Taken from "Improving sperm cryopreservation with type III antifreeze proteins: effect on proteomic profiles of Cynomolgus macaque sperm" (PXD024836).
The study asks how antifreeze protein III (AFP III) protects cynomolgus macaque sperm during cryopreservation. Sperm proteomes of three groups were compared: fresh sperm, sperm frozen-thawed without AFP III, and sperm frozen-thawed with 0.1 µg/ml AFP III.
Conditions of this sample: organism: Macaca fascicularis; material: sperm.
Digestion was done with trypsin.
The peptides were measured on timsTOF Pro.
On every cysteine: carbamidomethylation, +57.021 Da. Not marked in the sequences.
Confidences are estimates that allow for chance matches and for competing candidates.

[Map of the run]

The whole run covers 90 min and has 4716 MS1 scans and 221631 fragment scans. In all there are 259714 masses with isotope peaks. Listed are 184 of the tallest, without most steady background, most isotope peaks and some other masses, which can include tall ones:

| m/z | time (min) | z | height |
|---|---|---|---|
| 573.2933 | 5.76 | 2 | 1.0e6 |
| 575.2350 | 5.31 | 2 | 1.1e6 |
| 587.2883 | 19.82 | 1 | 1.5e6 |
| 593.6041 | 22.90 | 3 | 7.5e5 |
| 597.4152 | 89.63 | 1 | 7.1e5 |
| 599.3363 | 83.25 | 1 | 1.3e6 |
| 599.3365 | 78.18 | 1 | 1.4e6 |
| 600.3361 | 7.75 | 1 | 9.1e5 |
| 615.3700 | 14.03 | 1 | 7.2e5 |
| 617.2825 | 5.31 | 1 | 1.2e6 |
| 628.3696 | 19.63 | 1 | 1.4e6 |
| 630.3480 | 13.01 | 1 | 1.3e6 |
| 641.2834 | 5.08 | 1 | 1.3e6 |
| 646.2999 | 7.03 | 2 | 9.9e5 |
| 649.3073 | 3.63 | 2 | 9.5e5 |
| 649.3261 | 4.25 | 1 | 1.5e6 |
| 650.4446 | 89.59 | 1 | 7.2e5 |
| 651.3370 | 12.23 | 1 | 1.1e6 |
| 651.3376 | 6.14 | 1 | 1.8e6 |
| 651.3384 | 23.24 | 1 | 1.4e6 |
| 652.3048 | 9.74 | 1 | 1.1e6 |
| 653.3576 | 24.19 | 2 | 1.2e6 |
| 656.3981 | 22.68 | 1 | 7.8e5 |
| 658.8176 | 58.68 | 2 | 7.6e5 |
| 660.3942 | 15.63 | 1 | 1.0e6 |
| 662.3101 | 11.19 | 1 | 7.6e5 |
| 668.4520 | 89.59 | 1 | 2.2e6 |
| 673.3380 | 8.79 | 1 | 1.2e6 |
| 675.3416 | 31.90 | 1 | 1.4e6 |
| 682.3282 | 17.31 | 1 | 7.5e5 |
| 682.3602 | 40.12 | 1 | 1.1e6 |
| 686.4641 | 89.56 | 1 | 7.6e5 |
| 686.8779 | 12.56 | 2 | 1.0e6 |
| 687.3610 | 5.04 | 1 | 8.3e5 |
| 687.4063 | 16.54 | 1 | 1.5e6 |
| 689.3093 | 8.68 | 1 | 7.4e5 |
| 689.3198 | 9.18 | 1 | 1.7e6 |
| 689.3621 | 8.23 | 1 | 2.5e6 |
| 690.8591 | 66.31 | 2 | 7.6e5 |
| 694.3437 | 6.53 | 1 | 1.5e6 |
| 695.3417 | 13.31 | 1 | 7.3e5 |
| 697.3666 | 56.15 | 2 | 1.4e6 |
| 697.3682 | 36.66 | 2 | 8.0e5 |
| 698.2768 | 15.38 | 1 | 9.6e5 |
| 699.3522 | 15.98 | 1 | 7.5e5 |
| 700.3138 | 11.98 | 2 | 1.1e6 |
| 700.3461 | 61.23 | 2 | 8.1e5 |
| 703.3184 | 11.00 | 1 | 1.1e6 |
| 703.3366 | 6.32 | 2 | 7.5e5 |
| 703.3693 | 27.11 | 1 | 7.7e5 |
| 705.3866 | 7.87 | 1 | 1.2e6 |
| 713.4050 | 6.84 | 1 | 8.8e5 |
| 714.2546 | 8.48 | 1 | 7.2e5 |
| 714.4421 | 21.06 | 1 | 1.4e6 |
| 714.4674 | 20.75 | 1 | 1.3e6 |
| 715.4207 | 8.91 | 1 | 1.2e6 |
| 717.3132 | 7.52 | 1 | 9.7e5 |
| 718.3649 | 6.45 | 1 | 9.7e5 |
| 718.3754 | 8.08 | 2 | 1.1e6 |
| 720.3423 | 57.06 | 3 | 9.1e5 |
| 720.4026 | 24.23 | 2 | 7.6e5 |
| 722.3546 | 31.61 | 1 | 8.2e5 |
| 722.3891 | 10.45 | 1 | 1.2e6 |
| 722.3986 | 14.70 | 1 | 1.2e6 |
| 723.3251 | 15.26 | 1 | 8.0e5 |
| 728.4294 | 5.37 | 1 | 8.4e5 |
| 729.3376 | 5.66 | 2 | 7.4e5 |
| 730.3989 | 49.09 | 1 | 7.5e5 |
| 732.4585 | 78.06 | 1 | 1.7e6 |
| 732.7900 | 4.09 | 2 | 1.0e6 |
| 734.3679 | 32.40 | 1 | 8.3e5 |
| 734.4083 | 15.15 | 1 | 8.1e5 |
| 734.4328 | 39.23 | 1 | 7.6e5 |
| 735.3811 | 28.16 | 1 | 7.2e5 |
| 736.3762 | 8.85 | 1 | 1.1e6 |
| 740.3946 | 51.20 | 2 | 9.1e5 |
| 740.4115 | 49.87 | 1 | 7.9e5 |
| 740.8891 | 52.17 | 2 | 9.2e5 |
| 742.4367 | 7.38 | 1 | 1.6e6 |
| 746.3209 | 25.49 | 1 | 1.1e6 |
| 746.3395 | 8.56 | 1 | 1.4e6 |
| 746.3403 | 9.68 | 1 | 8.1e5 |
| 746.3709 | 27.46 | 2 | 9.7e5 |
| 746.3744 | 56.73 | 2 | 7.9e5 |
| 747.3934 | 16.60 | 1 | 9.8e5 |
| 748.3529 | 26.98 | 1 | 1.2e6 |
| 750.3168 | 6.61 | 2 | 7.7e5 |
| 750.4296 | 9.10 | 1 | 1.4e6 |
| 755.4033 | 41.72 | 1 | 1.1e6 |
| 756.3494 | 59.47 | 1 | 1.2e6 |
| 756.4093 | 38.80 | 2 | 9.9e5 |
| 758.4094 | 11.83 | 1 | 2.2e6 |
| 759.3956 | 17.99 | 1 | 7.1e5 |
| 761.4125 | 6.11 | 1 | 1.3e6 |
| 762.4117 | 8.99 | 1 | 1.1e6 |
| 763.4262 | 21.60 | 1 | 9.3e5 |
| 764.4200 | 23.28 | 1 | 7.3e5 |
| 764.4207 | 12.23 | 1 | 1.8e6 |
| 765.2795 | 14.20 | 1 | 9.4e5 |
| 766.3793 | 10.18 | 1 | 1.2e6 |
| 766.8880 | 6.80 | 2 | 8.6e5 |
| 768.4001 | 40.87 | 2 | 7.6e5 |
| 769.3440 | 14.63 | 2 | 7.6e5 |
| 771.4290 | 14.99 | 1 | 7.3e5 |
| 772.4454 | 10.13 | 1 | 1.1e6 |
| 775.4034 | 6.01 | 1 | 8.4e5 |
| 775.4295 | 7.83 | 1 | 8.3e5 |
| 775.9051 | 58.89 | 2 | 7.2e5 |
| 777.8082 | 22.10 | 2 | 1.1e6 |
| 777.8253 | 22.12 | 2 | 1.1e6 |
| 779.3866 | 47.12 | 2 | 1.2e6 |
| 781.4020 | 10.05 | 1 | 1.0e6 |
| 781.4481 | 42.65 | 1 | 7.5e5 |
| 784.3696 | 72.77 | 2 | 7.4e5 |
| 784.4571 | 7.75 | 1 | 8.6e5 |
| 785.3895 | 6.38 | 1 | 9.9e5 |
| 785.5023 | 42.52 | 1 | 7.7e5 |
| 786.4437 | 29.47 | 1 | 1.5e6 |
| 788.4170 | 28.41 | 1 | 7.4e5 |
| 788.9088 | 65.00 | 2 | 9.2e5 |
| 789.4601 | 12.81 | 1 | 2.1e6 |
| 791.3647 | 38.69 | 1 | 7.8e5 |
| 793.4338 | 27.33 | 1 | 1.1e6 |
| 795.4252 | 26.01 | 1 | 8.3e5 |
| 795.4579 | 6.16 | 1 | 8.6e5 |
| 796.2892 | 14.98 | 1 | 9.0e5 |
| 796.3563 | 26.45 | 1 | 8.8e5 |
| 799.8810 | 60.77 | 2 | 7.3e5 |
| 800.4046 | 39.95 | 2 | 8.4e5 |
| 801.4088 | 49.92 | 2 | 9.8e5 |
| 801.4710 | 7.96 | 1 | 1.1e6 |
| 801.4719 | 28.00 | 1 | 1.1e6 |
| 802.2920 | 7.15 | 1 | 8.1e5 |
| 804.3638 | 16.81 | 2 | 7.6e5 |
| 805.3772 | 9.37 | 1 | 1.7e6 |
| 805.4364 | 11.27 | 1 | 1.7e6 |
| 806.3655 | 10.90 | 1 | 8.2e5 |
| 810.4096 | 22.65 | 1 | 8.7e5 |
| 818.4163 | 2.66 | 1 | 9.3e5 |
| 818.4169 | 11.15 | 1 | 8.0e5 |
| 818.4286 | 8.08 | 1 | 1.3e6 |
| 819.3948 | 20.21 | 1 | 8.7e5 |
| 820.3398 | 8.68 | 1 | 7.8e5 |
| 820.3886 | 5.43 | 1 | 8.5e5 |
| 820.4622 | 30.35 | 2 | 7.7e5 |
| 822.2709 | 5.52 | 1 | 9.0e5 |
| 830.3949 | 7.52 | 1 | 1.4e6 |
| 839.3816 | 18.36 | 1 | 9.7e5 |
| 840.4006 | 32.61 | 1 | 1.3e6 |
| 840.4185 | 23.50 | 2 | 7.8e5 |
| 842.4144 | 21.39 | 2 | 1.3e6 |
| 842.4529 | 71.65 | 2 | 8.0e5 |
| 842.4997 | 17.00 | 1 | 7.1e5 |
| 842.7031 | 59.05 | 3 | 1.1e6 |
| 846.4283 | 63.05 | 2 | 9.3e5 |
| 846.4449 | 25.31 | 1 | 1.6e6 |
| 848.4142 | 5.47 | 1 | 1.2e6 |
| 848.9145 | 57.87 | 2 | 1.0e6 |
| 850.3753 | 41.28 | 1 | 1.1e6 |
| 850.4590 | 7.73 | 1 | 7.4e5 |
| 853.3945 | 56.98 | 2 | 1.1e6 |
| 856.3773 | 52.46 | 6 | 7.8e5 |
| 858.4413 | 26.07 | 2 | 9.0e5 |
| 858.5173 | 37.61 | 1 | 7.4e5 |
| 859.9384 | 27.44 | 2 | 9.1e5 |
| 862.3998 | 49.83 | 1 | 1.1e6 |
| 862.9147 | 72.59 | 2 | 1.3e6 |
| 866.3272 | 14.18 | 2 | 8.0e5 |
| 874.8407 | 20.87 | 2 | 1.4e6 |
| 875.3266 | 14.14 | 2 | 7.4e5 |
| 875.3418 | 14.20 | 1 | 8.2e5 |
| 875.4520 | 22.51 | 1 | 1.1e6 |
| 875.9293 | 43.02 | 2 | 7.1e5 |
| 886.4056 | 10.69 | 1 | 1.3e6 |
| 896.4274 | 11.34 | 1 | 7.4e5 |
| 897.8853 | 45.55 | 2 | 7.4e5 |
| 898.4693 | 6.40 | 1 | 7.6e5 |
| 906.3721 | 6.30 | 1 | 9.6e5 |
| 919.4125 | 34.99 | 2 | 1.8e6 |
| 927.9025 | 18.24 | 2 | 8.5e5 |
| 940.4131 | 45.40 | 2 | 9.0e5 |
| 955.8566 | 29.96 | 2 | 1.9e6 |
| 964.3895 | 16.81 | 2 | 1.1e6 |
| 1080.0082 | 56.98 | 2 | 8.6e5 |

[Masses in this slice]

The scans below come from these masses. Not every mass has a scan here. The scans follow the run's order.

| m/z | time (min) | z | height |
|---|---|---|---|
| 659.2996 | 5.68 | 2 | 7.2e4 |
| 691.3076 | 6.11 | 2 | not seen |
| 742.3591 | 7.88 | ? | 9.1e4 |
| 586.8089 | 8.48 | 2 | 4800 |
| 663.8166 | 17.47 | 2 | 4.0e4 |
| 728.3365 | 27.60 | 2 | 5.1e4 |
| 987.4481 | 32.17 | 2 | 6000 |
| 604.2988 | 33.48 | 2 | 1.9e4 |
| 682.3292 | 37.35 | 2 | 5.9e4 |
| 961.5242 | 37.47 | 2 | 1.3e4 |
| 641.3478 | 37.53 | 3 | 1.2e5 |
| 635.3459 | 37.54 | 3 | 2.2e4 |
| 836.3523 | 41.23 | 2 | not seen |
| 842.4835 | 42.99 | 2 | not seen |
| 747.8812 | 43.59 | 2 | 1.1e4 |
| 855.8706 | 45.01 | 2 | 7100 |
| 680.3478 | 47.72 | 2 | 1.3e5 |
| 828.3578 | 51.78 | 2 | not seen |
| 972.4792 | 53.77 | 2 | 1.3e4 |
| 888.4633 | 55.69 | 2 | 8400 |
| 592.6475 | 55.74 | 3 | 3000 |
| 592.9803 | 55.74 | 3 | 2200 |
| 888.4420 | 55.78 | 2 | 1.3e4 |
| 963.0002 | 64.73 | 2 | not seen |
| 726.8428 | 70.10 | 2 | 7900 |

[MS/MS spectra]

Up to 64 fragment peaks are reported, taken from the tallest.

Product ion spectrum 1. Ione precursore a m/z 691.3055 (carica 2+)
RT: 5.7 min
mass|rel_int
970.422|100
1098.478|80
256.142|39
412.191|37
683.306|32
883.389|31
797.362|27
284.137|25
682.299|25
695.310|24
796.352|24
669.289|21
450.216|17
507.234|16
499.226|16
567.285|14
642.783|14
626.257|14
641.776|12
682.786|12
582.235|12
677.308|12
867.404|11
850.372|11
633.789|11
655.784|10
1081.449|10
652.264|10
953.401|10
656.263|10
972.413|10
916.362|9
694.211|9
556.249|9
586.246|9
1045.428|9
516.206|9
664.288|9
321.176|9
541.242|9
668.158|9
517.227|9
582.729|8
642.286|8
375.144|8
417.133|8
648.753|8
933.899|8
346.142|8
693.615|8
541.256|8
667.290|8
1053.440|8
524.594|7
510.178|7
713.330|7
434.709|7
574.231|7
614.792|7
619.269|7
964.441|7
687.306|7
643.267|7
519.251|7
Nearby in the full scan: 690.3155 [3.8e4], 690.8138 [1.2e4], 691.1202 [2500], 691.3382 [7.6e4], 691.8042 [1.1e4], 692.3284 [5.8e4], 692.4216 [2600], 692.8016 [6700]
Call: PWQSSTSTGESSK - 99%
Peaks accounted for:
m/z 970.422: y10
m/z 1098.478: y11
m/z 256.142: a2
m/z 412.191: b3
m/z 883.389: y9
m/z 284.137: b2
m/z 682.299: prec-H2O(2+)
m/z 695.310: y7
m/z 796.352: y8
m/z 669.289: b6-H2O
m/z 450.216: y4
m/z 507.234: y5
m/z 499.226: b4
m/z 642.783: y12(2+)
m/z 682.786: prec-NH3(2+)
m/z 677.308: y7-H2O
m/z 1081.449: y11-NH3
m/z 953.401: y10-NH3
m/z 586.246: b5
m/z 321.176: y3
m/z 375.144: internal STGE
m/z 687.306: b6

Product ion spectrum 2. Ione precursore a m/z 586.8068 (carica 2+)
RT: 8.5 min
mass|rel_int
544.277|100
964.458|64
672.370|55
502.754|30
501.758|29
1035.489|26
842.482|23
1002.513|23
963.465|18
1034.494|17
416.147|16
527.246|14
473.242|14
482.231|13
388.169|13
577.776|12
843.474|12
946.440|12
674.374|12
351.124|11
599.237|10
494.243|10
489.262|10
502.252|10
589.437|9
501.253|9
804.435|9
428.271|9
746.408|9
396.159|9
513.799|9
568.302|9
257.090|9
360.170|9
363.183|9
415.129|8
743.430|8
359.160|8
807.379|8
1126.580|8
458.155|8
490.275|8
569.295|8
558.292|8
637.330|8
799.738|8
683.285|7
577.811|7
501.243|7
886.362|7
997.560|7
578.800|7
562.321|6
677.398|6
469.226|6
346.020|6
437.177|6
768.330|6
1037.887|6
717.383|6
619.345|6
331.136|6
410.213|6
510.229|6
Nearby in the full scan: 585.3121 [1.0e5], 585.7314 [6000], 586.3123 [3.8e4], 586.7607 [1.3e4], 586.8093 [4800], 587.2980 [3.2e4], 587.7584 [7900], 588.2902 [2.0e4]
Call: GICGLKPTGNR - 99%
Peaks accounted for:
m/z 544.277: y5
m/z 672.370: y6
m/z 501.758: y9(2+)
m/z 842.482: y8
m/z 1002.513: y9
m/z 388.169: b4
m/z 501.253: b5
m/z 360.170: a4
m/z 558.292: y10(2+)
m/z 577.811: prec-H2O(2+)

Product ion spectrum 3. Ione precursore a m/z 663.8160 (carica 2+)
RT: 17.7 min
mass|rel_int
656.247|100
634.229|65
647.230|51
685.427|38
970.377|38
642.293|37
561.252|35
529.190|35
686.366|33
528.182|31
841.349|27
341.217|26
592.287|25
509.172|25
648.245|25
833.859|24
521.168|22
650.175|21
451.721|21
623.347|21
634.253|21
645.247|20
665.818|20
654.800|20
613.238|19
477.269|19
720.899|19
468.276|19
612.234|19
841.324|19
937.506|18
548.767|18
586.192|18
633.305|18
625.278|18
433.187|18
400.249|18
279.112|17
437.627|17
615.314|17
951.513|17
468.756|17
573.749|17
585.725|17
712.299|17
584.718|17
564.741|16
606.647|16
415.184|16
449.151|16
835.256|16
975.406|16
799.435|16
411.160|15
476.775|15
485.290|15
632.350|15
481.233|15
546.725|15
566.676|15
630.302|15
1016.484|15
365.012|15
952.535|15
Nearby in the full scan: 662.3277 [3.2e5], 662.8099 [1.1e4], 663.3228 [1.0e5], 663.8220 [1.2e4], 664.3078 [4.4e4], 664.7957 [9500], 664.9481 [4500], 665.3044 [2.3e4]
Call: [+42.0106]-TSCHIAEEPIK - 99%
Peaks accounted for:
m/z 970.377: b8
m/z 686.366: y6
m/z 528.182: b4
m/z 841.349: b7
m/z 592.287: y10(2+)
m/z 654.800: prec-H2O(2+)
m/z 468.276: y4-H2O
m/z 548.767: y9(2+)
m/z 468.756: y8(2+)
m/z 712.299: b6

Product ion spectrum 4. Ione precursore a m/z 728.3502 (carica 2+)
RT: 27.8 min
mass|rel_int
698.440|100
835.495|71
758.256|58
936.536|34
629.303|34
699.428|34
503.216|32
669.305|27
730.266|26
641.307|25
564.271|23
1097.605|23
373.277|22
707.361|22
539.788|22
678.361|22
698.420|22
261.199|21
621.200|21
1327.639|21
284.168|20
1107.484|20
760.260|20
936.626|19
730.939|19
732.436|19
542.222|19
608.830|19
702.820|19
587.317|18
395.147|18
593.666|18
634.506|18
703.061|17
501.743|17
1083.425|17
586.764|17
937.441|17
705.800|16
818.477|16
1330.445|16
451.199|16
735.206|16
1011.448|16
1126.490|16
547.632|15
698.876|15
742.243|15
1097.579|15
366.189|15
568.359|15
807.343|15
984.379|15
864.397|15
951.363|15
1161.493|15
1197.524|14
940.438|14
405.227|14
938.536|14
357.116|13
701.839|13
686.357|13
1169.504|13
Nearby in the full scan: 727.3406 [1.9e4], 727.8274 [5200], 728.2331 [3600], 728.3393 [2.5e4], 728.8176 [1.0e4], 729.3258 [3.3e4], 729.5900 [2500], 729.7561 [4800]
Call: GAACCTHPLDLLK - 65%
Peaks accounted for:
m/z 698.440: y6
m/z 835.495: y7
m/z 758.256: b7
m/z 936.536: y8
m/z 730.266: a7
m/z 373.277: y3
m/z 539.788: y9-H2O(2+)
m/z 621.200: b6
m/z 1327.639: y11
m/z 542.222: b10(2+)
m/z 1083.425: b10
m/z 818.477: y7-NH3

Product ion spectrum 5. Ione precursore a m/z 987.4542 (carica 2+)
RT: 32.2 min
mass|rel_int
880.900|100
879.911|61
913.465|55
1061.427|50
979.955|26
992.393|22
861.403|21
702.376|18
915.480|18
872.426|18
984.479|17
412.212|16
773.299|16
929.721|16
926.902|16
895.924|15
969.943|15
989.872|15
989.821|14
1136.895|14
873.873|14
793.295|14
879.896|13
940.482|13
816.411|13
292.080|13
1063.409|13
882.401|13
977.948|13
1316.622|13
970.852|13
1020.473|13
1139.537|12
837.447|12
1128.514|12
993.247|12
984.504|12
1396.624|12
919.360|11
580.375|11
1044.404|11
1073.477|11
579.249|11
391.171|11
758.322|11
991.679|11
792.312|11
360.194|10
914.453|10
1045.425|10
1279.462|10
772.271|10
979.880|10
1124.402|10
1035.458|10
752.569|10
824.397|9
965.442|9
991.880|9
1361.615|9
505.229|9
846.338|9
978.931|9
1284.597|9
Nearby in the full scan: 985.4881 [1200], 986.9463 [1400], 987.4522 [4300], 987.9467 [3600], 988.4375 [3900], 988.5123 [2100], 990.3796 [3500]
Call: SQPVSCMEAAPNPTESLR - 90%
Peaks accounted for:
m/z 879.911: y16(2+)
m/z 913.465: y8
m/z 1061.427: b10
m/z 702.376: y6
m/z 412.212: b4
m/z 773.299: b7-NH3
m/z 816.411: y7
m/z 984.504: y9
m/z 919.360: b8
m/z 1044.404: b10-NH3
m/z 978.931: prec-NH3(2+)

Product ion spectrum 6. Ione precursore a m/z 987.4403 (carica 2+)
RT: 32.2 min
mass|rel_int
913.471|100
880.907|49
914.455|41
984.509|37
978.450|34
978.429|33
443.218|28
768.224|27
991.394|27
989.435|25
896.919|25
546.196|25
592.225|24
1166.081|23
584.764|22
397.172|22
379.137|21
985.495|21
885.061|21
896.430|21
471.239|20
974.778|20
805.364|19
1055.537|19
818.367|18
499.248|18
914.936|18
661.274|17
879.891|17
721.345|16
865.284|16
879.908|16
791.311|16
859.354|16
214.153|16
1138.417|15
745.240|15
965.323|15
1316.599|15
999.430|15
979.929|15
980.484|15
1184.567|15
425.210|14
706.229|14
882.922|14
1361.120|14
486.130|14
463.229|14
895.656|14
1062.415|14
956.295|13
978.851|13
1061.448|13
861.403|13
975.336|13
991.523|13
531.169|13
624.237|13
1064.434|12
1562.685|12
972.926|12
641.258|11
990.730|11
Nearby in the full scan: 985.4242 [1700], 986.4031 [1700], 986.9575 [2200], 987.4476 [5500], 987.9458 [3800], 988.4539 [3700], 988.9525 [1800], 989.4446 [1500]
Same precursor as scan 5 and at about the same time. The peaks in common include scan 5's y8, y9 and y16(2+).
Call: SQPVSCMEAAPNPTESLR - 90%
Peaks accounted for:
m/z 913.471: y8
m/z 984.509: y9
m/z 978.450: prec-H2O(2+)
m/z 1055.537: y10
m/z 499.248: b5
m/z 879.908: y16(2+)
m/z 1562.685: y14

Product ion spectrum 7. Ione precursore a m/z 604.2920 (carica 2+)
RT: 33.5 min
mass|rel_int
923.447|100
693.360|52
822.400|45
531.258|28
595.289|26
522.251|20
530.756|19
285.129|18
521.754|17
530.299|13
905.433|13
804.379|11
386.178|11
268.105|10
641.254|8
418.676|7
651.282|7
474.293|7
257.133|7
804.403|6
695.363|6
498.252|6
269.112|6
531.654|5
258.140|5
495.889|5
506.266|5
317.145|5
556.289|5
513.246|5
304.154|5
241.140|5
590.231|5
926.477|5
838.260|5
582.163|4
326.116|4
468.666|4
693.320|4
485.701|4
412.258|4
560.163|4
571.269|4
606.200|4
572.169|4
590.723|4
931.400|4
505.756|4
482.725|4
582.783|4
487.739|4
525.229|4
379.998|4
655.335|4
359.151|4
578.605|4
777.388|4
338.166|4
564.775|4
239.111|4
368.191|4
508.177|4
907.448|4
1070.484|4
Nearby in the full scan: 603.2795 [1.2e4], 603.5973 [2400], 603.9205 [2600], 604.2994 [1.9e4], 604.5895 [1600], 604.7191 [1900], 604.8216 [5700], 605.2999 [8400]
Call: FHTEYGALNR - 99%
Peaks accounted for:
m/z 923.447: y8
m/z 693.360: y6
m/z 822.400: y7
m/z 595.289: prec-H2O(2+)
m/z 522.251: y9-H2O(2+) isotope
m/z 530.756: y9(2+)
m/z 285.129: b2
m/z 521.754: y9-H2O(2+)
m/z 530.299: y5
m/z 905.433: y8-H2O
m/z 386.178: b3
m/z 257.133: a2
m/z 359.151: b6-H2O(2+)
m/z 239.111: internal HT

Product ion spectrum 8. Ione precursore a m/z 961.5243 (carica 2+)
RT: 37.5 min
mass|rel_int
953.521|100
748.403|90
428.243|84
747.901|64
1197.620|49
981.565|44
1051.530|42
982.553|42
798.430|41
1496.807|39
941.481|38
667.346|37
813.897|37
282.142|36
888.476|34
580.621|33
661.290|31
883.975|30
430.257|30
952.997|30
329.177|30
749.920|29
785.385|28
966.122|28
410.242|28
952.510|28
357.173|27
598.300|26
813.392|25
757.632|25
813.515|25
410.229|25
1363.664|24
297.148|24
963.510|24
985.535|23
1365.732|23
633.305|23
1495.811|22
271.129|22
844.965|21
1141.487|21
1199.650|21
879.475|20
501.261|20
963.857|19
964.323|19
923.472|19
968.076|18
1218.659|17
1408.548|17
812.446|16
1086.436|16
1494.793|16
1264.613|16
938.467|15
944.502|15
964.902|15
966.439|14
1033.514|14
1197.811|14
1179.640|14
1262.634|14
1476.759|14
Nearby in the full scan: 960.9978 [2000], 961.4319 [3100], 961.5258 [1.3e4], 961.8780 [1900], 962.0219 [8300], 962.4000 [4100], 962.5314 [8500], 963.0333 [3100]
Call: VGGLTPSLSEPHSTLVTVK - 90%
Peaks accounted for:
m/z 748.403: y14(2+) isotope
m/z 428.243: b5
m/z 747.901: y14(2+)
m/z 1197.620: y11
m/z 981.565: y9
m/z 798.430: y15(2+)
m/z 941.481: b10
m/z 888.476: b18(2+)
m/z 952.997: prec-NH3(2+)
m/z 329.177: internal GGLT
m/z 410.242: b5-H2O
m/z 952.510: prec-H2O(2+)
m/z 1363.664: b14
m/z 879.475: b18-H2O(2+)
m/z 923.472: b10-H2O
m/z 812.446: b9
m/z 1494.793: y14
m/z 1179.640: y11-H2O
m/z 1262.634: b13
m/z 1476.759: b15

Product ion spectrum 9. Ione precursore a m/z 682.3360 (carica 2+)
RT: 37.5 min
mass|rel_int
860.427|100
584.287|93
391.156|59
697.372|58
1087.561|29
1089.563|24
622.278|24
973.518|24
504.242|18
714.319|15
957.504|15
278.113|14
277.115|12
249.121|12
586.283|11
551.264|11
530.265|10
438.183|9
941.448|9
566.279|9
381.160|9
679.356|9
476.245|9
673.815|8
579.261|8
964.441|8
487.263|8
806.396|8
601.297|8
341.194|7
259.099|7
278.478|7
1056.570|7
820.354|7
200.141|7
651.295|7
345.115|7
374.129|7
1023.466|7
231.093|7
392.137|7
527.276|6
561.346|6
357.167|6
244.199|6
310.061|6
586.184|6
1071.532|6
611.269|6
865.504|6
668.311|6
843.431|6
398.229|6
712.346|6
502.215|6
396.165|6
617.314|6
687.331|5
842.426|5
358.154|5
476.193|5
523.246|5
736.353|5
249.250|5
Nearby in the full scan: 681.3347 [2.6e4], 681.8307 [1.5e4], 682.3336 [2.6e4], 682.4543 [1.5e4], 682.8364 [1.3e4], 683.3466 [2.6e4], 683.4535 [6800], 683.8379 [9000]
Call: FENIYIGWGHK - 99%
Peaks accounted for:
m/z 860.427: y7
m/z 584.287: y5
m/z 391.156: b3
m/z 697.372: y6
m/z 1087.561: y9
m/z 973.518: y8
m/z 504.242: b4
m/z 277.115: b2
m/z 249.121: a2
m/z 438.183: internal GWGH
m/z 476.245: a4
m/z 673.815: prec-NH3(2+)
m/z 487.263: y8(2+)
m/z 341.194: y3
m/z 374.129: b3-NH3
m/z 1023.466: b8
m/z 527.276: y4

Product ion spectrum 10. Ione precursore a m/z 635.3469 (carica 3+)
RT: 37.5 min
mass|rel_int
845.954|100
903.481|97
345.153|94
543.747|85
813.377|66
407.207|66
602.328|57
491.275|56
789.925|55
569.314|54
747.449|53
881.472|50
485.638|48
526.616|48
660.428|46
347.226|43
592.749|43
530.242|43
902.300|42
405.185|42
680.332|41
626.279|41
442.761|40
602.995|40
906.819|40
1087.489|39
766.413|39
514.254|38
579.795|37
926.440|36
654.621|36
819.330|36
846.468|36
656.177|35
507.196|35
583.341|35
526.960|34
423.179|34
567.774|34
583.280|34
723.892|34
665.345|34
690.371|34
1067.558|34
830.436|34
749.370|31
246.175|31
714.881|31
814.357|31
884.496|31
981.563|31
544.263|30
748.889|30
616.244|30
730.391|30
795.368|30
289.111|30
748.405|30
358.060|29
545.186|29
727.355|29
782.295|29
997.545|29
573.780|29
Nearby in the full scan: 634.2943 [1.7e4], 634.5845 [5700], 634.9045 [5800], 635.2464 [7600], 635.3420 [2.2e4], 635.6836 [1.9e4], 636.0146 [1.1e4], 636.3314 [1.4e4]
Call: VGGLTPSLS[-18.0106]EPHSTLVTVK - 15%; else VGGLTPS[-18.0106]LSEPHSTLVTVK - 15%; else VGGLTPSLSE[-18.0106]PHSTLVTVK - 10%
Peaks accounted for (best match):
m/z 845.954: y16(2+)
m/z 602.328: y18(3+)
m/z 747.449: y7
m/z 660.428: y6
m/z 347.226: y3
m/z 442.761: y8(2+)
m/z 690.371: y13(2+)
m/z 246.175: y2
m/z 884.496: y8
m/z 981.563: y9
m/z 730.391: y14-NH3(2+)

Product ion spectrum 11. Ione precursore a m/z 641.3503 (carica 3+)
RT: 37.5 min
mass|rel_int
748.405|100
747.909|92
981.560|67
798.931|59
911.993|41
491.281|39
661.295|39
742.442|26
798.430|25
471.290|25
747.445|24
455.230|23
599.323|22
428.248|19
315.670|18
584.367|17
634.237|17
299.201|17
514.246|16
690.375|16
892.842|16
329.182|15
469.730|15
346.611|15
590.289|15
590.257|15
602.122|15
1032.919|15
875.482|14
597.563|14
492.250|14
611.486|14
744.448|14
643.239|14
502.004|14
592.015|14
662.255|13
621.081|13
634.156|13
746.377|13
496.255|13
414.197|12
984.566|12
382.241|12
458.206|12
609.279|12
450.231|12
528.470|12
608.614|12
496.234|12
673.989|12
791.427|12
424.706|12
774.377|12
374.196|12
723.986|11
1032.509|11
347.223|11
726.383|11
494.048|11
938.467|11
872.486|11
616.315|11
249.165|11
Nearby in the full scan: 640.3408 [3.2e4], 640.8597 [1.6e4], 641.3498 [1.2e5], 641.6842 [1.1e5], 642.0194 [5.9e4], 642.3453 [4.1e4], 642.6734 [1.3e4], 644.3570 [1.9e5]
The same neutral mass as scan 8, at another charge and at about the same time. Recurring here: that scan's b5, y9, y14(2+) and y15(2+).
Call: VGGLTPSLSEPHSTLVTVK - 90%
Peaks accounted for:
m/z 748.405: y14(2+) isotope
m/z 747.909: y14(2+)
m/z 981.560: y9
m/z 911.993: y18(2+)
m/z 491.281: y9(2+)
m/z 798.430: y15(2+)
m/z 747.445: y7
m/z 599.323: y11(2+)
m/z 428.248: b5
m/z 514.246: internal PSLSE
m/z 690.375: y13-H2O(2+)
m/z 329.182: internal GGLT
m/z 347.223: y3

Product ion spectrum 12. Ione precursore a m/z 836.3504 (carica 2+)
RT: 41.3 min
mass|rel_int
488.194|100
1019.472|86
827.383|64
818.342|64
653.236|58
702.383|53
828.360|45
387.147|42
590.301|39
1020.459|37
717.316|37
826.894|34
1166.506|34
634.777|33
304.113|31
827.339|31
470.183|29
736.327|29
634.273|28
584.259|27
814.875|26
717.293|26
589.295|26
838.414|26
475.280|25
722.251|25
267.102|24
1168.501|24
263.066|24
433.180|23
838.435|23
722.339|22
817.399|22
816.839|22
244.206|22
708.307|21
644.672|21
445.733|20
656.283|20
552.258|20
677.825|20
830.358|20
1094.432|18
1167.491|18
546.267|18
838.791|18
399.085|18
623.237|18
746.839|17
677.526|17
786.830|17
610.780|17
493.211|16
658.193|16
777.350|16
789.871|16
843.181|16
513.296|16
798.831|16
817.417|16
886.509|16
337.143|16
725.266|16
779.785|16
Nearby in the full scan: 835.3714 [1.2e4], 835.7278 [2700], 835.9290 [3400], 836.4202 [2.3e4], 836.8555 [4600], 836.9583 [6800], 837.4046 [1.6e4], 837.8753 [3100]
Call: SDTTTM[+15.9949]SDDIDWLR - 80%
Peaks accounted for:
m/z 488.194: b5-H2O
m/z 1019.472: y8
m/z 653.236: b6
m/z 702.383: y5
m/z 387.147: b4-H2O
m/z 1166.506: y9
m/z 634.777: y10(2+) isotope
m/z 304.113: b3
m/z 827.339: prec-H2O(2+)
m/z 634.273: y10(2+)
m/z 589.295: y4
m/z 722.251: b7-H2O
m/z 817.417: y6

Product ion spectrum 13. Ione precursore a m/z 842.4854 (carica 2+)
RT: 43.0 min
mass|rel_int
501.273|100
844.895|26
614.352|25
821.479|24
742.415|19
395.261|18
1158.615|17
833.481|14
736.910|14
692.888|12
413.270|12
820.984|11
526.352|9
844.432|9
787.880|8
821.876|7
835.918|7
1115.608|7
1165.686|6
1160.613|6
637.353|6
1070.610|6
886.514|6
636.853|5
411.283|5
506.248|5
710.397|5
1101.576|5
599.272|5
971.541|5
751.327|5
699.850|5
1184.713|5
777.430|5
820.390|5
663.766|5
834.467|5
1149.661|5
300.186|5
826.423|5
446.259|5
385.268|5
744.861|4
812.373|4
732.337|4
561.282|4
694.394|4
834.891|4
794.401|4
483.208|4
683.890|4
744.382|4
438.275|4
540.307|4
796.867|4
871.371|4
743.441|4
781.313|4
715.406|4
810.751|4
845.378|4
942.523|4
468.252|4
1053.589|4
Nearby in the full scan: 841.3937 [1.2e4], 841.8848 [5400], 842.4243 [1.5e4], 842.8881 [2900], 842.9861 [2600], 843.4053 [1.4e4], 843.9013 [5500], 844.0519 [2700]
Call: LVSLIGSK[+43.0058]TQIPTQR - 35%
Peaks accounted for:
m/z 501.273: y4
m/z 614.352: y5
m/z 742.415: y6
m/z 395.261: b4-H2O
m/z 1158.615: y10
m/z 833.481: prec-H2O(2+)
m/z 692.888: y12(2+)
m/z 413.270: b4
m/z 526.352: b5
m/z 1165.686: b11-H2O
m/z 1070.610: b10
m/z 1101.576: y9
m/z 777.430: y14-NH3(2+)
m/z 300.186: b3
m/z 826.423: y7-NH3
m/z 683.890: y12-H2O(2+)
m/z 1053.589: b10-NH3

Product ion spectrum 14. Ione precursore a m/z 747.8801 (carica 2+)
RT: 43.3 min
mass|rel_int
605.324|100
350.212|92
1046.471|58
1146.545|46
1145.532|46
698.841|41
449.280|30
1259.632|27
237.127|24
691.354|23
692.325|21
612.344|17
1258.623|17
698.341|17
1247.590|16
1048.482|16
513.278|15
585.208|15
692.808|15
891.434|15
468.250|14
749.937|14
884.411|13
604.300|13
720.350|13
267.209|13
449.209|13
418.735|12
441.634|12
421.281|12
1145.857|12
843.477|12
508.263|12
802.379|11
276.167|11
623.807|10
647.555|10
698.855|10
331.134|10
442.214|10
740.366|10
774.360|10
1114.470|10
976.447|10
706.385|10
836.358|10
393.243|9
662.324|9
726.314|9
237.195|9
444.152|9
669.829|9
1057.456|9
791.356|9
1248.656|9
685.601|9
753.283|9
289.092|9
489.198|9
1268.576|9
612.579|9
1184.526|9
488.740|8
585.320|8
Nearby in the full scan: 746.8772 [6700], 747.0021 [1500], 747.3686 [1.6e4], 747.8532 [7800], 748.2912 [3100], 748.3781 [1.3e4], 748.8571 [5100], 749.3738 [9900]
Call: VHIVYYDPDVFK - 99%
Peaks accounted for:
m/z 605.324: y5
m/z 350.212: b3
m/z 1046.471: y8
m/z 1146.545: y9 isotope
m/z 1145.532: y9
m/z 449.280: b4
m/z 237.127: b2
m/z 612.344: b5
m/z 1258.623: y10
m/z 698.341: y11(2+)
m/z 513.278: internal HIVY
m/z 720.350: y6
m/z 508.263: y4
m/z 276.167: y2-H2O
m/z 442.214: y7(2+)
m/z 393.243: y3

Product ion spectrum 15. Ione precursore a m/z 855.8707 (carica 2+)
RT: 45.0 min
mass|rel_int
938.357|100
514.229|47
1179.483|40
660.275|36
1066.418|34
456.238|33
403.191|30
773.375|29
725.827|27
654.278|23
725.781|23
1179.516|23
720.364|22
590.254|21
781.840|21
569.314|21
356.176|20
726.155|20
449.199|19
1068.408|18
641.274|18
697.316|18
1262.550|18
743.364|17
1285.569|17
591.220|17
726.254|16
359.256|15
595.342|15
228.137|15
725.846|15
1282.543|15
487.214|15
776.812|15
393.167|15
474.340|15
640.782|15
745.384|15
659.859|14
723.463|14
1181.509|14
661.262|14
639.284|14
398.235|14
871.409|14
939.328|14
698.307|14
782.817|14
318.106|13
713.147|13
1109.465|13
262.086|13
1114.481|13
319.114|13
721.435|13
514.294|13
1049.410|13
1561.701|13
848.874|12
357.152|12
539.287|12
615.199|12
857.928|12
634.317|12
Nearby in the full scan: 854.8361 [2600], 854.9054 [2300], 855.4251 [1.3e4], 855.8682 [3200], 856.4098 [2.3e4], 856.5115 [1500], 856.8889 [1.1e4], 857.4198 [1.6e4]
Call: MEGLTLQDYSEHCK - 99%
Peaks accounted for:
m/z 938.357: y7
m/z 514.229: b5-H2O
m/z 660.275: y5
m/z 1066.418: y8
m/z 773.375: b7
m/z 725.827: y12(2+)
m/z 1179.516: y9
m/z 590.254: y9(2+)
m/z 781.840: y13-NH3(2+)
m/z 697.316: y11(2+)
m/z 1262.550: y10-H2O
m/z 640.782: y10(2+)
m/z 745.384: a7
m/z 782.817: b13(2+)
m/z 318.106: b3
m/z 1561.701: y13-H2O

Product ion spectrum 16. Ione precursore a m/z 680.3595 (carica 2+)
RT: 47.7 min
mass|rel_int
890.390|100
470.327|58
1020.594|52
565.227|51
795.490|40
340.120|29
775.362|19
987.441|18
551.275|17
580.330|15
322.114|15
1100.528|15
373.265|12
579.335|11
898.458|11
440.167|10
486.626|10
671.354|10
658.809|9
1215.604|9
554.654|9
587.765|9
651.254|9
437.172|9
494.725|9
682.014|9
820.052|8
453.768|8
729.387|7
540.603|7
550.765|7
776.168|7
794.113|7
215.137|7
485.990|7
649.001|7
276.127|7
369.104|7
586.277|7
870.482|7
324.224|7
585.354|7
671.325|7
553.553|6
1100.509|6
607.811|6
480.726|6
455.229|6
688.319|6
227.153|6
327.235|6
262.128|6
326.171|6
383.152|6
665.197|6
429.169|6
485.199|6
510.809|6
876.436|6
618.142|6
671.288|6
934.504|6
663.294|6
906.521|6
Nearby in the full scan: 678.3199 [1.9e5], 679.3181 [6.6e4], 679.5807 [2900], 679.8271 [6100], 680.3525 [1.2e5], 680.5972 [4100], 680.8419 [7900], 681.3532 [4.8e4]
Call: SDHPQPIDPLLK - 99%
Peaks accounted for:
m/z 890.390: b8
m/z 470.327: y4
m/z 1020.594: y9
m/z 565.227: b5
m/z 795.490: y7
m/z 340.120: b3
m/z 775.362: b7
m/z 987.441: b9
m/z 551.275: internal PQPID
m/z 322.114: b3-H2O
m/z 1100.528: b10
m/z 579.335: y10(2+)
m/z 671.354: prec-H2O(2+)
m/z 437.172: b4
m/z 453.768: y8-NH3(2+)
m/z 550.765: b10(2+)
m/z 324.224: internal PLL
m/z 585.354: y5
m/z 510.809: y9(2+)
m/z 906.521: y8-NH3

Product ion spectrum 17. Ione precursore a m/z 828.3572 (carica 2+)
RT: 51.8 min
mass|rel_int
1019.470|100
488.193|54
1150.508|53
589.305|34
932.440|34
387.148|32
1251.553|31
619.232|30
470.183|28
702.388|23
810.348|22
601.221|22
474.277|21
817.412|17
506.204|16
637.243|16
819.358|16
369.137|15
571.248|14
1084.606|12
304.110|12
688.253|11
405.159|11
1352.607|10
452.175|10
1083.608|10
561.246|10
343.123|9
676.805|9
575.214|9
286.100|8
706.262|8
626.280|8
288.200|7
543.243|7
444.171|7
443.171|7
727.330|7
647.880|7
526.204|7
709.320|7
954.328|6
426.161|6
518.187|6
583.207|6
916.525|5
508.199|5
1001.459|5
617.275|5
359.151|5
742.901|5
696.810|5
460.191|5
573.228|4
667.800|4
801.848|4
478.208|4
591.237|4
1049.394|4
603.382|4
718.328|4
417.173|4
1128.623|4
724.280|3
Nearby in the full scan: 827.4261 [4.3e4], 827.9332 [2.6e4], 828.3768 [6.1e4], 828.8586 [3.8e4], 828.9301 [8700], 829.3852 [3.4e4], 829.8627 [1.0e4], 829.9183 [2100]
Call: SDTTTMSDDIDWLR - 99%
Peaks accounted for:
m/z 1019.470: y8
m/z 488.193: b5-H2O
m/z 1150.508: y9
m/z 589.305: y4
m/z 932.440: y7
m/z 387.148: b4-H2O
m/z 1251.553: y10
m/z 619.232: b6-H2O
m/z 702.388: y5
m/z 474.277: y3
m/z 817.412: y6
m/z 506.204: b5
m/z 637.243: b6
m/z 819.358: prec-H2O(2+)
m/z 304.110: b3
m/z 405.159: b4
m/z 1352.607: y11
m/z 676.805: y11(2+)
m/z 286.100: b3-H2O
m/z 706.262: b7-H2O
m/z 626.280: y10(2+)
m/z 288.200: y2
m/z 727.330: y12(2+)
m/z 954.328: b9
m/z 1001.459: y8-H2O
m/z 617.275: y10-H2O(2+)
m/z 667.800: y11-H2O(2+)
m/z 478.208: a5
m/z 1049.394: b10-H2O
m/z 718.328: y12-H2O(2+)
m/z 724.280: b7

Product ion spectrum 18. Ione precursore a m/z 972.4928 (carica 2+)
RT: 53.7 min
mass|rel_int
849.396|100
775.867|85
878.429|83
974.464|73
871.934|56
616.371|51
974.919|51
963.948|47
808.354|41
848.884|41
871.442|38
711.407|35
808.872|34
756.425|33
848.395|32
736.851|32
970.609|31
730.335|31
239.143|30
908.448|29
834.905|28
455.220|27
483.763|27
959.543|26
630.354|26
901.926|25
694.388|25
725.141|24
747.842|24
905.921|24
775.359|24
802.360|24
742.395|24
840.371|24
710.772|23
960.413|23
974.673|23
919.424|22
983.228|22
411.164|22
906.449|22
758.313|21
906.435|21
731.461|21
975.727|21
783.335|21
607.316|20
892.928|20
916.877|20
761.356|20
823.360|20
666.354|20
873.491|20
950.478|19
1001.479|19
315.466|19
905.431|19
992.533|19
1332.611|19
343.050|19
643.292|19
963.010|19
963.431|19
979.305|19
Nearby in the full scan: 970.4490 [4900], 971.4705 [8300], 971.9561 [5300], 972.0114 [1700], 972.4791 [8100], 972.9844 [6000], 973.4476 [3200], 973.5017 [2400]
Call: KQEQEDNLTEITNLLR - 60%
Peaks accounted for:
m/z 616.371: y5
m/z 908.448: y15(2+)
m/z 959.543: y8

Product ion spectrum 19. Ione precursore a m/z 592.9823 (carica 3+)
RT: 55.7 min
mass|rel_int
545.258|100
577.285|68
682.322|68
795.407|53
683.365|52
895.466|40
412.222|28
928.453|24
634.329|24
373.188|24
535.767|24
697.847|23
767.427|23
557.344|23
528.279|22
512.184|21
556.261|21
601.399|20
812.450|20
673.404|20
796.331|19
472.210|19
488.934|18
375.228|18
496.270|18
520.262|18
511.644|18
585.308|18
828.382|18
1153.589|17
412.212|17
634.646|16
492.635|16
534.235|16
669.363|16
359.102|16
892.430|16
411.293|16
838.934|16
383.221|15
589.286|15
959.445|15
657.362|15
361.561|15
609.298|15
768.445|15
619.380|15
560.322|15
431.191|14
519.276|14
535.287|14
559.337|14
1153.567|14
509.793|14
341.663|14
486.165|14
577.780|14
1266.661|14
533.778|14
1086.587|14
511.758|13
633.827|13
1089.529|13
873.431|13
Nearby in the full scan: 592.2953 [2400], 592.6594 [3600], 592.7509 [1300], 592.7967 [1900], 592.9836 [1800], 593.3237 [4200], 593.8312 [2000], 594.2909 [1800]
Call: VDPVVIMQVIHPDGTR via the M+1 peak - 90%
Peaks accounted for:
m/z 545.258: y5
m/z 577.285: y10(2+)
m/z 682.322: y6
m/z 795.407: y7
m/z 683.365: y12(2+)
m/z 634.329: y11(2+) isotope
m/z 373.188: internal IMQ
m/z 488.934: y13(3+)
m/z 1153.589: y10
m/z 838.934: y15(2+)
m/z 431.191: y4-NH3
m/z 341.663: y6(2+)
m/z 1266.661: y11
m/z 511.758: y9(2+)
m/z 633.827: y11(2+)

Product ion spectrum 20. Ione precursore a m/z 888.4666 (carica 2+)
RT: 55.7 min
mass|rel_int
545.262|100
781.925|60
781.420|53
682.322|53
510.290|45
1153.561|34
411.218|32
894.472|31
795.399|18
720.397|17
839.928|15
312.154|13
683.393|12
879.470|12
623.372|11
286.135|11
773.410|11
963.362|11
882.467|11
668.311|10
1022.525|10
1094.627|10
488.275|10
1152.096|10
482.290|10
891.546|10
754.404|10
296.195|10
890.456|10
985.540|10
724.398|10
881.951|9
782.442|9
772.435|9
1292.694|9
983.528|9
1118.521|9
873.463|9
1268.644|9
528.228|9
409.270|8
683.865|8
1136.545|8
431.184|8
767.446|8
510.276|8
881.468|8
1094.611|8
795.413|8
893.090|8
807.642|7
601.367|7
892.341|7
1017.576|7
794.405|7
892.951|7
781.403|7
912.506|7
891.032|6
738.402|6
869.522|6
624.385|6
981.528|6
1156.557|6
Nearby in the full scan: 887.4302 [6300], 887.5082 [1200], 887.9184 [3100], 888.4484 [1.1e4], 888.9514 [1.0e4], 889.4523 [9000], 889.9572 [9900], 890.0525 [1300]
Call: VDPVVIMQVIHPDGTR - 99%
Peaks accounted for:
m/z 545.262: y5
m/z 781.925: y14(2+) isotope
m/z 781.420: y14(2+)
m/z 682.322: y6
m/z 510.290: b5
m/z 1153.561: y10
m/z 411.218: b4
m/z 894.472: y8
m/z 312.154: b3
m/z 879.470: prec-H2O(2+)
m/z 623.372: b6
m/z 882.467: b8
m/z 1022.525: y9
m/z 1094.627: b10
m/z 482.290: a5
m/z 754.404: b7
m/z 296.195: internal PVV
m/z 724.398: y13-NH3(2+)
m/z 772.435: y14-H2O(2+)
m/z 528.228: y5-NH3
m/z 1136.545: y10-NH3
m/z 431.184: y4-NH3
m/z 795.413: y7
m/z 981.528: b9

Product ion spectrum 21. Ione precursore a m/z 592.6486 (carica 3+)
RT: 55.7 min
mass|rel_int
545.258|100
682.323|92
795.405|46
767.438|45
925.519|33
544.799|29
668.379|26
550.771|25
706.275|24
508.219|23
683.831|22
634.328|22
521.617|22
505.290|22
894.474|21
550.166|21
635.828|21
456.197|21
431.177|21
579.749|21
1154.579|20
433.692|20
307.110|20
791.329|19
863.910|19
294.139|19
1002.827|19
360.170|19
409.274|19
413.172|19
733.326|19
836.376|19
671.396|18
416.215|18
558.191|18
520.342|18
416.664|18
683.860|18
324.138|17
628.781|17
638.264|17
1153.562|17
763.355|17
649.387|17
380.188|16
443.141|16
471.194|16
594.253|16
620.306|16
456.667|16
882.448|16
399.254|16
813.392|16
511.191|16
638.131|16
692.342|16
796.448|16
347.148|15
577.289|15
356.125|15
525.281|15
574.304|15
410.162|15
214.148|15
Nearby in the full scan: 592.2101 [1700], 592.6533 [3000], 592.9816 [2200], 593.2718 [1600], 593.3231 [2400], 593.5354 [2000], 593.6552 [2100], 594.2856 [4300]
Same neutral mass as scan 20, at another charge and at about the same time. The peaks in common include that scan's y5, y6, y7, y8 and y10.
Call: VDPVVIMQVIHPDGTR - 90%
Peaks accounted for:
m/z 545.258: y5
m/z 682.323: y6
m/z 795.405: y7
m/z 668.379: internal PVVIMQ
m/z 894.474: y8
m/z 294.139: b3-H2O
m/z 1153.562: y10
m/z 577.289: y10(2+)

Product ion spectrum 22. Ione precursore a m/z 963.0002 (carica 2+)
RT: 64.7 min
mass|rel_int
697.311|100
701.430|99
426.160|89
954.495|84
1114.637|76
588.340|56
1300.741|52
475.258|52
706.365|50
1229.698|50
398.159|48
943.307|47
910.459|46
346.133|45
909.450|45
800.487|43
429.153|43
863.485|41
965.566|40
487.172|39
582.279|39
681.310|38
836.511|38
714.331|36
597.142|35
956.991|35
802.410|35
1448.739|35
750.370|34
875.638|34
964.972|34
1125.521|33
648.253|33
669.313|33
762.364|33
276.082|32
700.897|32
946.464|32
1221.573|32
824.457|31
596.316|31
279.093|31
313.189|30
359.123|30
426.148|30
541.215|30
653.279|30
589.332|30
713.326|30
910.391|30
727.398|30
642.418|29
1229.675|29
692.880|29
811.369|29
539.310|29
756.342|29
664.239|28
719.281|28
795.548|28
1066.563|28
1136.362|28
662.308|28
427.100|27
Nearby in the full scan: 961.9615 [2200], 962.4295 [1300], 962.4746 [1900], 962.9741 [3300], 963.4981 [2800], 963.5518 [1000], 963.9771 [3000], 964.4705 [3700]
Call: DYFVTANSNLVIITAGAR - 99%
Peaks accounted for:
m/z 697.311: b6
m/z 701.430: y7
m/z 426.160: b3
m/z 954.495: prec-NH3(2+)
m/z 1114.637: y11
m/z 588.340: y6
m/z 475.258: y5
m/z 800.487: y8
m/z 1125.521: b10
m/z 669.313: a6
m/z 700.897: y14(2+)
m/z 279.093: b2
m/z 811.369: b7

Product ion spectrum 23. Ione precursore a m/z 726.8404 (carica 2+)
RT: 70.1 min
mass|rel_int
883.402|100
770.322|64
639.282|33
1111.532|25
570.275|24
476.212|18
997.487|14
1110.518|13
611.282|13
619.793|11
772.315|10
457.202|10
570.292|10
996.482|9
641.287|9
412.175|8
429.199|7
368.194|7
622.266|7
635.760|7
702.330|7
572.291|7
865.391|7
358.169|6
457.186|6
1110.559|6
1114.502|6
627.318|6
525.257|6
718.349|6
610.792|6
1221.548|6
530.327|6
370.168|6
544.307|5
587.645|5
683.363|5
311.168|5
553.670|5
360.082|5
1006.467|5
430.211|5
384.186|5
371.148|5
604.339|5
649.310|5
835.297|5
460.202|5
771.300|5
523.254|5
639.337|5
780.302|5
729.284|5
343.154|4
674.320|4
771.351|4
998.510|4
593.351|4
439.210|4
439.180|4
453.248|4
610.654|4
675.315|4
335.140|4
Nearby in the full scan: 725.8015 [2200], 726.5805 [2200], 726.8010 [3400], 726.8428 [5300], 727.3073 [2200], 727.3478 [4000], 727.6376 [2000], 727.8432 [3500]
Call: DVQNILMYWDR - 99%
Peaks accounted for:
m/z 883.402: y6
m/z 770.322: y5
m/z 639.282: y4
m/z 476.212: y3
m/z 611.282: y9-NH3(2+)
m/z 619.793: y9(2+)
m/z 457.202: b4
m/z 570.292: b5
m/z 996.482: y7
m/z 622.266: y4-NH3
m/z 865.391: y6-H2O
m/z 1110.559: y8
m/z 718.349: prec-NH3(2+)
m/z 610.792: y9-H2O(2+)
m/z 1221.548: y9-NH3
m/z 683.363: b6
m/z 343.154: b3

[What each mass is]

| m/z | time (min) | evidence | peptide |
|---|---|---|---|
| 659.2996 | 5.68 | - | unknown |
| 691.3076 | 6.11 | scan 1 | PWQSSTSTGESSK |
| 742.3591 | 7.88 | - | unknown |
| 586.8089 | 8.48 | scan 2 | GICGLKPTGNR |
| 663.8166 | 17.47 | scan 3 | [+42.0106]-TSCHIAEEPIK |
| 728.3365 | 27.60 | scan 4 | GAACCTHPLDLLK (uncertain) |
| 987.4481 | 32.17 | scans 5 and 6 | SQPVSCMEAAPNPTESLR |
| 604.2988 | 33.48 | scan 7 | FHTEYGALNR |
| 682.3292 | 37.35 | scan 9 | FENIYIGWGHK |
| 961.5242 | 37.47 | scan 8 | VGGLTPSLSEPHSTLVTVK |
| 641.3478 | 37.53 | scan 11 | VGGLTPSLSEPHSTLVTVK |
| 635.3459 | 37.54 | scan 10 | VGGLTPSLS[-18.0106]EPHSTLVTVK (only a guess) |
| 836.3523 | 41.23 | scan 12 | SDTTTM[+15.9949]SDDIDWLR (uncertain) |
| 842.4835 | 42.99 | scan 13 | LVSLIGSK[+43.0058]TQIPTQR (only a guess) |
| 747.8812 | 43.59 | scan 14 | VHIVYYDPDVFK |
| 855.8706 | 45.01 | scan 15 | MEGLTLQDYSEHCK |
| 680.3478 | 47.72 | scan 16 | SDHPQPIDPLLK |
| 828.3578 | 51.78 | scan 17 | SDTTTMSDDIDWLR |
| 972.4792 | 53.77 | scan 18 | KQEQEDNLTEITNLLR (uncertain) |
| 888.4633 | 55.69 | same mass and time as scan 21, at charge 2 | VDPVVIMQVIHPDGTR |
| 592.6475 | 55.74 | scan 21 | VDPVVIMQVIHPDGTR |
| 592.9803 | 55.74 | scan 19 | VDPVVIMQVIHPDGTR via the M+1 peak |
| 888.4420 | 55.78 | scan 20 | VDPVVIMQVIHPDGTR |
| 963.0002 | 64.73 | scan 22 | DYFVTANSNLVIITAGAR |
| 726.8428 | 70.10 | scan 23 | DVQNILMYWDR |